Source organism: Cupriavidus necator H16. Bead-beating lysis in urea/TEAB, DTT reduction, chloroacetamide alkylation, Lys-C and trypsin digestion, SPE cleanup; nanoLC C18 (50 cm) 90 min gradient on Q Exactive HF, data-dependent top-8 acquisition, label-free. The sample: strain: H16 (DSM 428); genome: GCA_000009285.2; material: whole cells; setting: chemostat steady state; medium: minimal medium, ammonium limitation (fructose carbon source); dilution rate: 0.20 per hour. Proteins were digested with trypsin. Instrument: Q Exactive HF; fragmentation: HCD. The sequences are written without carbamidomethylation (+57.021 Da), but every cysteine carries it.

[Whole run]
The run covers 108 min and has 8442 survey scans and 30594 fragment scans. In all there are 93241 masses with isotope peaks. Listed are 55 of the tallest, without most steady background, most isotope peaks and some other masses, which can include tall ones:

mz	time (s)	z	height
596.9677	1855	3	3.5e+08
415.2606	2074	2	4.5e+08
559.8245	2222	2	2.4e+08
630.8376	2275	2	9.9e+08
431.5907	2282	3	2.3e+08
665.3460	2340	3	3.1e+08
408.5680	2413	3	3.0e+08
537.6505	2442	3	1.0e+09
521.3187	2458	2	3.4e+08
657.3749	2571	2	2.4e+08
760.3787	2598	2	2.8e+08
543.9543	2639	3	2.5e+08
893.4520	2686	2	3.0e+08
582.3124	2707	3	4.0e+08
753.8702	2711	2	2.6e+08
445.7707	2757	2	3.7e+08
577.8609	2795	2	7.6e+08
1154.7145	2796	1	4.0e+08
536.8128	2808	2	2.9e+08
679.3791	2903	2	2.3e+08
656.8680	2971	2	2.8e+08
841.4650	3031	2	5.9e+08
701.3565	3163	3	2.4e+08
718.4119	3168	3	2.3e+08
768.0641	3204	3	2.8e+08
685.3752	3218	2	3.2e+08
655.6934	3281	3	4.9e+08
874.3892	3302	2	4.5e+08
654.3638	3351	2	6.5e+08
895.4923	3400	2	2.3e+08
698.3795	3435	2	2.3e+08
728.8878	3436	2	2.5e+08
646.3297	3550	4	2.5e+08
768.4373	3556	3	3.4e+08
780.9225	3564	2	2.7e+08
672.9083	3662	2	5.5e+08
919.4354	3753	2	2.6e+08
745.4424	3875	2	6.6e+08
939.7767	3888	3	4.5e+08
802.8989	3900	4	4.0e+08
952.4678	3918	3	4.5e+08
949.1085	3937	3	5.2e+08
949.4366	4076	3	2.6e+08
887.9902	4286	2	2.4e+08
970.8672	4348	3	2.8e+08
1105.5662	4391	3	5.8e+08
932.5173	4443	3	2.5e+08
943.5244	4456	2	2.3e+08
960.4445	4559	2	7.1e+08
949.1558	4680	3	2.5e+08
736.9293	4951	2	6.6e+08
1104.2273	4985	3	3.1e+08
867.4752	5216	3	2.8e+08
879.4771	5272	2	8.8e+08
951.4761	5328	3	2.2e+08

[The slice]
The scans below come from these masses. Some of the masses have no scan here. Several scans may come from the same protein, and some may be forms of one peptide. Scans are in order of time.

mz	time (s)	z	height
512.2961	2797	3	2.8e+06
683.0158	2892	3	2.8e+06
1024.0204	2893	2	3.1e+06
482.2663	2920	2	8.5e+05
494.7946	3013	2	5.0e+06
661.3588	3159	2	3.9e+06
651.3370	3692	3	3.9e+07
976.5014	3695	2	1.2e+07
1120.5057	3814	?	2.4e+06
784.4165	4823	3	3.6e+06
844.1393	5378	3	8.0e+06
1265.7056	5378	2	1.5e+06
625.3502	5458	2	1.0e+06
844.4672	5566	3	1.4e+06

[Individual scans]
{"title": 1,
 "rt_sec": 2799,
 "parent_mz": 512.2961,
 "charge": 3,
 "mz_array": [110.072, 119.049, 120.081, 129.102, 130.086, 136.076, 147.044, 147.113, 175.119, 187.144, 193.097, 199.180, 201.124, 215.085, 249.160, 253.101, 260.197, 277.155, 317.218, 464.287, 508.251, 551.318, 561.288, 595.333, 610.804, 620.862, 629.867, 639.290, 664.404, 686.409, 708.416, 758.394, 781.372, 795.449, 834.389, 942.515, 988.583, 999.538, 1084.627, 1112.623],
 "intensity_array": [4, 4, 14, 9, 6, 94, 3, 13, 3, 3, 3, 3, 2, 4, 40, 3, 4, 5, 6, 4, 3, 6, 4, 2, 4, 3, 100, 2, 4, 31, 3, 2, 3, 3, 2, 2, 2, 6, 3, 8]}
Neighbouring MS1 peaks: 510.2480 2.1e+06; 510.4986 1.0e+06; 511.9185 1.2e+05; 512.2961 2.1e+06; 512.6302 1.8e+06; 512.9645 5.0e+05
Peptide call: YLGGRGPGILSFGLK
Reliability: 0.99
Alternatives: n/a
Source protein: Aminotransferase class I/II-fold pyridoxal phosphate-dependent enzyme (metY2, Q0JZ13)
Peak identities:
120.08,immonium F
129.10,y1-H2O
130.09,y1-NH3
136.08,immonium Y
147.11,y1
201.12,LS internal
249.16,a2
260.20,y2
277.16,b2
317.22,y3
464.29,y4
551.32,y5
620.86,y13-H2O++
629.87,y13++
664.40,y6
686.41,y14++
758.39,b8
988.58,y10

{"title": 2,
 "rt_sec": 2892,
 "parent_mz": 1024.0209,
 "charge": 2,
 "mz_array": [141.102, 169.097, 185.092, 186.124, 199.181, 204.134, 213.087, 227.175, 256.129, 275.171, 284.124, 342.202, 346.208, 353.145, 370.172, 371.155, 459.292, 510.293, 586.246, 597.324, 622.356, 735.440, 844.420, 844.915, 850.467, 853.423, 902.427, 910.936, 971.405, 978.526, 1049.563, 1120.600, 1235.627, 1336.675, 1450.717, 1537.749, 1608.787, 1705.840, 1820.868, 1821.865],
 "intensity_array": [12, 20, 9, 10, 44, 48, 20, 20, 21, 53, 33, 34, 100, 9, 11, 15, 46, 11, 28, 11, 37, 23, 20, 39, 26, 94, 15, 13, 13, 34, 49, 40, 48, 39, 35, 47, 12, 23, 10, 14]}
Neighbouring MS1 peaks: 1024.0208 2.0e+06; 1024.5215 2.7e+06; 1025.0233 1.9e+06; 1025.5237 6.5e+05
Peptide call: LIDPASNTDAAQDLYIAAGK
Reliability: 0.99
Alternatives: n/a
Source protein: Dihydroorotase (pyrX, Q0K7N3)
Peak identities:
141.10,PA-CO internal
169.10,PA internal
185.09,DP-CO internal
186.12,y2-H2O
199.18,a2
204.13,y2
213.09,DP internal
227.18,b2
256.13,PAS internal
275.17,y3
284.12,DPA internal
342.20,b3
346.21,y4
370.17,PASN internal
371.16,DPAS internal
459.29,y5
510.29,b5
586.25,PASNTD internal
597.32,b6
622.36,y6
735.44,y7
844.42,y17-H2O++
844.92,y17-NH3++
850.47,y8
853.42,y17++
902.43,y18-NH3++
910.94,y18++
978.53,y9
1049.56,y10
1120.60,y11
1235.63,y12
1336.68,y13
1450.72,y14
1537.75,y15
1608.79,y16
1705.84,y17
1820.87,y18
1821.87,y18 isotope

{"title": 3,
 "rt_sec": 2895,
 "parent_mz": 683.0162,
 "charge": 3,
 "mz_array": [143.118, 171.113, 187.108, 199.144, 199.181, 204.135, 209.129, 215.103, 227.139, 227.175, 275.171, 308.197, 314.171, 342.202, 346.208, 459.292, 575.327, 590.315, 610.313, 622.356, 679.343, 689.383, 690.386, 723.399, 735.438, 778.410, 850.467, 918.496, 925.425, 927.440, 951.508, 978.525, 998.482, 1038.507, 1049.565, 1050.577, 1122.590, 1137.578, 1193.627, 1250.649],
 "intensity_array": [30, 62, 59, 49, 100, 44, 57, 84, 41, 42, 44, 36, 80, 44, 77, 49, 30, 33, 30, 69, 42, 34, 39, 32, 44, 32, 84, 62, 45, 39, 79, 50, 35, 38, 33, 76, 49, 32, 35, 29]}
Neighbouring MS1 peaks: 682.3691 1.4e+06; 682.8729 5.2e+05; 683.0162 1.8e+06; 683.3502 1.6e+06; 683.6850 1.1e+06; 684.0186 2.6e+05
Same neutral mass as scan 2, in a different charge state and at about the same time. Shared peaks include that scan's y3, y4, y5, y6, y7, y8, y9 and y10.
Peptide call: LIDPASNTDAAQDLYIAAGK
Reliability: 0.99
Alternatives: n/a
Source protein: Dihydroorotase (pyrX, Q0K7N3)
Peak identities:
187.11,y2-NH3
199.18,a2
204.14,y2
227.18,b2
275.17,y3
342.20,b3
346.21,y4
459.29,y5
622.36,y6
735.44,y7
850.47,y8
927.44,b9
978.53,y9
998.48,b10
1049.57,y10

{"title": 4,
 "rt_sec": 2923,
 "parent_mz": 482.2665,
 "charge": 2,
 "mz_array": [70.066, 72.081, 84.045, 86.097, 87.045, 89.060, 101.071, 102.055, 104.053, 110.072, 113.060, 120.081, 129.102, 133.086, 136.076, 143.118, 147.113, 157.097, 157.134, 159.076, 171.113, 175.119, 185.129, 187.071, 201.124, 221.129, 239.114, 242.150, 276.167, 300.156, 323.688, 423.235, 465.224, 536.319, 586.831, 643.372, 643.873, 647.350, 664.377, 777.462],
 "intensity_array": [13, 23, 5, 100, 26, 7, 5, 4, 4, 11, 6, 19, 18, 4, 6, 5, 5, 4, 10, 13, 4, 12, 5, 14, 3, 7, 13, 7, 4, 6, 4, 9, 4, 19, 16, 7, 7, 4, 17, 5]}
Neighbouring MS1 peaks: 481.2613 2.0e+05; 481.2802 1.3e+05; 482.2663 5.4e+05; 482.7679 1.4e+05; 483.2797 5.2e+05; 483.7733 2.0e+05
Peptide call: DALQLFTR
Reliability: 0.99
Alternatives: n/a
Source protein: Aminotransferase class I/II-fold pyridoxal phosphate-dependent enzyme (metY2, Q0JZ13)
Peak identities:
84.05,immonium Q-NH3
86.10,immonium L/I
101.07,immonium Q
120.08,immonium F
157.13,AL-CO internal
159.08,a2
175.12,y1
185.13,AL internal
187.07,b2
242.15,LQ internal
276.17,y2
300.16,b3
323.69,y5-H2O++
423.24,y3
536.32,y4
647.35,y5-NH3
664.38,y5
777.46,y6

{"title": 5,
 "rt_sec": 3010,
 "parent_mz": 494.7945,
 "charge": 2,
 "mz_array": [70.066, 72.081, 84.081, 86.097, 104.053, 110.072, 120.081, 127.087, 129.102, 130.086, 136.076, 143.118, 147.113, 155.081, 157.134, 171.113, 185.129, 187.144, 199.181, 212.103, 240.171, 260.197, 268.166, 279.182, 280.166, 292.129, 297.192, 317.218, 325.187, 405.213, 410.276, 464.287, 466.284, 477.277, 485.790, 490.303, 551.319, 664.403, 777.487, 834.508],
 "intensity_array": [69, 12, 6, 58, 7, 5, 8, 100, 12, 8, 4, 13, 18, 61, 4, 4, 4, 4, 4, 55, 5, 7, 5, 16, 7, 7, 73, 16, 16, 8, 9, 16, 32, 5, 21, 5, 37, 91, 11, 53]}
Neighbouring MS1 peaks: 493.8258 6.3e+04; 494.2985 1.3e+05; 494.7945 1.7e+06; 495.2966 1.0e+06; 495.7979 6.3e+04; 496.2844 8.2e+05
Compared with scan 1, this peptide measures about 546.29 Da lighter. Shared peaks include scan 1's y1, y2, y3, y4, y5 and y6. Shifted by that mass: scan 1's b8 to 212.10 (b3 here).
Peptide call: GPGILSFGLK
Reliability: 0.99
Alternatives: n/a
Source protein: Aminotransferase class I/II-fold pyridoxal phosphate-dependent enzyme (metY2, Q0JZ13)
Peak identities:
70.07,immonium P
84.08,immonium K-NH3
86.10,immonium L/I
120.08,immonium F
127.09,a2
129.10,y1-H2O
130.09,y1-NH3
143.12,GI-CO internal
147.11,y1
155.08,b2
171.11,GI internal
212.10,b3
260.20,y2
268.17,PGI internal
292.13,SFG internal
297.19,a4
317.22,y3
325.19,b4
405.21,LSFG internal
464.29,y4
466.28,y9++
485.79,precursor-H2O++
551.32,y5
664.40,y6
777.49,y7
834.51,y8

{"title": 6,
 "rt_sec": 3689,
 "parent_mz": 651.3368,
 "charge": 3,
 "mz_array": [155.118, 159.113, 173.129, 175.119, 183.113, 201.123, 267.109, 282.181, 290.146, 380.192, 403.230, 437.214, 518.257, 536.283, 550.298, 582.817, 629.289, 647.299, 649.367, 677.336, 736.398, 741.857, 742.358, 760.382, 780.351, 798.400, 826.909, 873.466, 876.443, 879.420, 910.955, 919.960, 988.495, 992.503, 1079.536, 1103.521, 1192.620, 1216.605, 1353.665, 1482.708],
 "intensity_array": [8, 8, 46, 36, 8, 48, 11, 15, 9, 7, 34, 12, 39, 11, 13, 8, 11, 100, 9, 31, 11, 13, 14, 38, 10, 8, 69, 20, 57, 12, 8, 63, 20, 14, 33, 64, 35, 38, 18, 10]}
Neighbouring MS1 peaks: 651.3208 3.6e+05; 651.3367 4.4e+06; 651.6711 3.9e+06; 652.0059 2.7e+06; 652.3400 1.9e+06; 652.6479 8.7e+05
Peptide call: LSVGIEHIDDLIEDLDR
Reliability: 0.99
Alternatives: n/a
Source protein: Aminotransferase class I/II-fold pyridoxal phosphate-dependent enzyme (metY2, Q0JZ13)
Peak identities:
173.13,a2
175.12,y1
183.11,b2-H2O
201.12,b2
267.11,EH internal
282.18,b3-H2O
290.15,y2
380.19,IEH internal
403.23,y3
437.21,GIEH internal
518.26,y4
629.29,y5-H2O
647.30,y5
677.34,y11++
736.40,b7
741.86,y12++
742.36,y12++ isotope
760.38,y6
798.40,y13++
826.91,y14++
873.47,y7
876.44,y15++
910.96,y16-H2O++
919.96,y16++
988.50,y8
1079.54,b10
1103.52,y9
1192.62,b11
1216.61,y10
1353.67,y11
1482.71,y12

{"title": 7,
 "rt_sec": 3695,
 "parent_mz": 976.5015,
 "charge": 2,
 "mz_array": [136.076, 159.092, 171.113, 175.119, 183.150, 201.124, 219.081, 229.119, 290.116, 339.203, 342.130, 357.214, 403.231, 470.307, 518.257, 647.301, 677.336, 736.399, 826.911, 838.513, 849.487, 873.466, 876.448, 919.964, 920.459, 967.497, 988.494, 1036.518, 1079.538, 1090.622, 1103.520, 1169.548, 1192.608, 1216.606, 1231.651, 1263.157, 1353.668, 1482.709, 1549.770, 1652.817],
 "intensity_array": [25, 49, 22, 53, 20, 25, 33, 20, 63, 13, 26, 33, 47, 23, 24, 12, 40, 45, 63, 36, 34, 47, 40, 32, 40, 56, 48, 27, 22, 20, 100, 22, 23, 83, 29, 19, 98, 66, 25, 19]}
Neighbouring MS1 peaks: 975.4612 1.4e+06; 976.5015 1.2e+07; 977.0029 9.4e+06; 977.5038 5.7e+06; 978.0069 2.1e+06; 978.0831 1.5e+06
The same neutral mass as scan 6, at another charge and at about the same time. Shared peaks include that scan's y9, y10, y11, y11++, y12, y14++, y15++ and y16++.
Peptide call: LSVGIEHIDDLIEDLDR
Reliability: 0.99
Alternatives: n/a
Source protein: Aminotransferase class I/II-fold pyridoxal phosphate-dependent enzyme (metY2, Q0JZ13)
Peak identities:
171.11,GI internal
175.12,y1
201.12,b2
229.12,ID internal
339.20,b4-H2O
357.21,b4
403.23,y3
518.26,y4
647.30,y5
677.34,y11++
736.40,b7
826.91,y14++
849.49,b8
873.47,y7
876.45,y15++
919.96,y16++
920.46,y16++ isotope
967.50,precursor-H2O++
988.49,y8
1079.54,b10
1103.52,y9
1216.61,y10
1353.67,y11
1482.71,y12
1549.77,b14
1652.82,y14

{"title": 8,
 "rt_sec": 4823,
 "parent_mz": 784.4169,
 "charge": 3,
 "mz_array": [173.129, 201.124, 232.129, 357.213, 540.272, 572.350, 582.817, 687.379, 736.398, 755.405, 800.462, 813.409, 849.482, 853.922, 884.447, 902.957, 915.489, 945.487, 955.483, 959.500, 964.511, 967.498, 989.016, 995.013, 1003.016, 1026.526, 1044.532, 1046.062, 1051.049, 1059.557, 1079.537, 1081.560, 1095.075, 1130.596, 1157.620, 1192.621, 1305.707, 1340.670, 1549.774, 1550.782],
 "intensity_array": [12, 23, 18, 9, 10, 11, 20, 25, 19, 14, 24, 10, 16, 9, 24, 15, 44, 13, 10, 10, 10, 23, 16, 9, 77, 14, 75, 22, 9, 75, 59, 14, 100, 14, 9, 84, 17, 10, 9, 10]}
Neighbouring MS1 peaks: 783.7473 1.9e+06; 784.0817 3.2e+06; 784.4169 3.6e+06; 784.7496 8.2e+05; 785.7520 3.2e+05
Peptide call: LSVGIEHIDDLIEDLDRALAAA as its M+2 isotope
Reliability: 0.99
Alternatives: n/a
Source protein: Aminotransferase class I/II-fold pyridoxal phosphate-dependent enzyme (metY2, Q0JZ13)
Peak identities:
173.13,a2
201.12,b2
232.13,y3
357.21,b4
540.27,b10++
572.35,y6
687.38,y7
736.40,b7
800.46,y8
849.48,b8
915.49,y9
964.51,b9
967.50,b17++
1003.02,b18++
1026.53,y10-H2O
1044.53,y10
1051.05,b19-NH3++
1059.56,b19++
1079.54,b10
1095.08,b20++
1130.60,b21++
1157.62,y11
1192.62,b11
1305.71,b12
1549.77,b14
1550.78,b14 isotope

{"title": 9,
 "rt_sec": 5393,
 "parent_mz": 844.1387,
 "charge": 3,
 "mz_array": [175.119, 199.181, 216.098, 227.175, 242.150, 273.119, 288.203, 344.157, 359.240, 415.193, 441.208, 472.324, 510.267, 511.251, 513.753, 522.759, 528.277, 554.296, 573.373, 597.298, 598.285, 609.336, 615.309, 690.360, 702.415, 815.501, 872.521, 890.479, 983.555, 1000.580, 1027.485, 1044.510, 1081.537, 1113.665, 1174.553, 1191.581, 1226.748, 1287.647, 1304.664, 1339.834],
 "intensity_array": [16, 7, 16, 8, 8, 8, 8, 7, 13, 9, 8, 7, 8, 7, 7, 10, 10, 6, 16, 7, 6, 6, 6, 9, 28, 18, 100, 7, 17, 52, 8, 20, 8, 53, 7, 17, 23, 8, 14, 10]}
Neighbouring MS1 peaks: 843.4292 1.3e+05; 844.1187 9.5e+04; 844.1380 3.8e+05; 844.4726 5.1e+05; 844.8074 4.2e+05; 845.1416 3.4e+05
Peptide call: NTGAALSPFNAFLILQGIETLALR
Reliability: 0.99
Alternatives: n/a
Source protein: Aminotransferase class I/II-fold pyridoxal phosphate-dependent enzyme (metY2, Q0JZ13)
Peak identities:
175.12,y1
199.18,LI-CO internal
216.10,b2
227.18,LI internal
242.15,LQ internal
273.12,b3
288.20,y2
344.16,b4
359.24,y3
415.19,b5
472.32,y4
510.27,b6-H2O
511.25,b6-NH3
528.28,b6
573.37,y5
597.30,b7-H2O
598.29,b7-NH3
615.31,b7
690.36,PFNAFL internal
702.42,y6
815.50,y7
872.52,y8
983.56,y9-NH3
1000.58,y9
1027.49,b11-NH3
1044.51,b11
1113.67,y10
1174.55,b12-NH3
1191.58,b12
1226.75,y11
1287.65,b13-NH3
1304.66,b13
1339.83,y12

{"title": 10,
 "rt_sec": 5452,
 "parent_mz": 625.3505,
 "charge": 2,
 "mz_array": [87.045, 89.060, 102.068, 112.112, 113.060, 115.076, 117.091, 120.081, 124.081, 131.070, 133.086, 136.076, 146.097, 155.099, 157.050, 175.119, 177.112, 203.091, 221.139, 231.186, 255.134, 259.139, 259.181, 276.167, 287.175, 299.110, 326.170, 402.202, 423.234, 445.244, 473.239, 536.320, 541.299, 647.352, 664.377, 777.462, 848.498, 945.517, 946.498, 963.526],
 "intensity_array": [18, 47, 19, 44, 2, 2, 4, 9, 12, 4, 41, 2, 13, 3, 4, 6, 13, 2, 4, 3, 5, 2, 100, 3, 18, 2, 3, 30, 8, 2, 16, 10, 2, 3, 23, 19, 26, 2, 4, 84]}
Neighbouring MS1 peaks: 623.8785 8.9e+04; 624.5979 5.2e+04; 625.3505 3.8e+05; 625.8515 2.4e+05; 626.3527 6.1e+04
Against scan 4, the neutral mass is about 286.17 Da heavier. The peaks in common include that scan's y1, y2, y3, y4, y5 and y6. Shifted by that mass: scan 4's b2 to 473.24 (b4 here).
Peptide call: (+26)-FLDALQLFTR
Reliability: 0.75
Alternatives: other (0.25)
Source protein: Aminotransferase class I/II-fold pyridoxal phosphate-dependent enzyme (metY2, Q0JZ13), if the peptide is right
Peak identities:
120.08,immonium F
146.10,a1
175.12,y1
259.14,y2-NH3
259.18,a2
276.17,y2
287.18,b2
402.20,b3
423.23,y3
445.24,a4
473.24,b4
536.32,y4
647.35,y5-NH3
664.38,y5
777.46,y6
848.50,y7
945.52,y8-H2O
946.50,y8-NH3
963.53,y8

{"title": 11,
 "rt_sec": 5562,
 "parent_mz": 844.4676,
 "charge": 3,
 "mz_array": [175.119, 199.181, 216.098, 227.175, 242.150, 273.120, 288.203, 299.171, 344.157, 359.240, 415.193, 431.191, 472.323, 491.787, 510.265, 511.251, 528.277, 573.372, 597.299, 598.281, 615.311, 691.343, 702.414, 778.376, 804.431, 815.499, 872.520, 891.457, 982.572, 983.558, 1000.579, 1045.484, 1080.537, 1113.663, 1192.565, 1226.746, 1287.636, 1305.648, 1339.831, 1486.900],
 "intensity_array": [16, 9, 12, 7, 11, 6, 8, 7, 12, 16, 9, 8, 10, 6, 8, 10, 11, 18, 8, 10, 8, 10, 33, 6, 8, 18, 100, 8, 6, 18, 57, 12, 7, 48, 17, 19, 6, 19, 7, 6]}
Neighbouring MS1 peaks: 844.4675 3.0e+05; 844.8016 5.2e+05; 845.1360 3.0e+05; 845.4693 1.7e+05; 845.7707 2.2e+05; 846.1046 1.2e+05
Against scan 9, the neutral mass is about 0.99 Da heavier. Shared peaks include that scan's y5, y6, y7, y8, y9, y10, y11 and y12. Moved by the same mass: that scan's b12 to 1192.57, b13 to 1305.65.
Peptide call: NTGAALSPFN(deam)AFLILQGIETLALR
Reliability: 0.90
Alternatives: n/a
Source protein: Aminotransferase class I/II-fold pyridoxal phosphate-dependent enzyme (metY2, Q0JZ13)
Peak identities:
175.12,y1
199.18,LI-CO internal
216.10,b2
227.18,LI internal
242.15,LQ internal
273.12,b3
288.20,y2
299.17,LQG internal
344.16,b4
359.24,y3
415.19,b5
431.19,PFN(deam)A internal
472.32,y4
491.79,y9-H2O++
510.27,b6-H2O
511.25,b6-NH3
528.28,b6
573.37,y5
597.30,b7-H2O
598.28,b7-NH3
615.31,b7
691.34,PFN(deam)AFL internal
702.41,y6
815.50,y7
872.52,y8
982.57,y9-H2O
983.56,y9-NH3
1000.58,y9
1113.66,y10
1192.57,b12
1226.75,y11
1287.64,b13-H2O
1305.65,b13
1339.83,y12
1486.90,y13

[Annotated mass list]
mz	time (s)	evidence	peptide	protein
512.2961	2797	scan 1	YLGGRGPGILSFGLK	metY2
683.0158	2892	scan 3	LIDPASNTDAAQDLYIAAGK	pyrX
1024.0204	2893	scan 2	LIDPASNTDAAQDLYIAAGK	pyrX
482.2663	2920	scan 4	DALQLFTR	metY2
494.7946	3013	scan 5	GPGILSFGLK	metY2
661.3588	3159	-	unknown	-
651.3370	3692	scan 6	LSVGIEHIDDLIEDLDR	metY2
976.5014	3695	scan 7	LSVGIEHIDDLIEDLDR	metY2
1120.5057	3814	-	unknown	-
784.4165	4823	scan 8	LSVGIEHIDDLIEDLDRALAAA as its M+2 isotope	metY2
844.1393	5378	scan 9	NTGAALSPFNAFLILQGIETLALR	metY2
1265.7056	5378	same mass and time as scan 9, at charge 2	NTGAALSPFNAFLILQGIETLALR	metY2
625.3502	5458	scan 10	(+26)-FLDALQLFTR (uncertain)	metY2, if the peptide is right
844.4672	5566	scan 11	NTGAALSPFN(deam)AFLILQGIETLALR	metY2

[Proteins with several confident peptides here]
- Scans 1, 4, 5, 6, 7, 8, 9 and 11: 6 peptides of Aminotransferase class I/II-fold pyridoxal phosphate-dependent enzyme (metY2, Q0JZ13). These scans cover residues 267-290, 331-345, 357-364 and 403-424 of its 424 residues. Scan 10 may belong here too.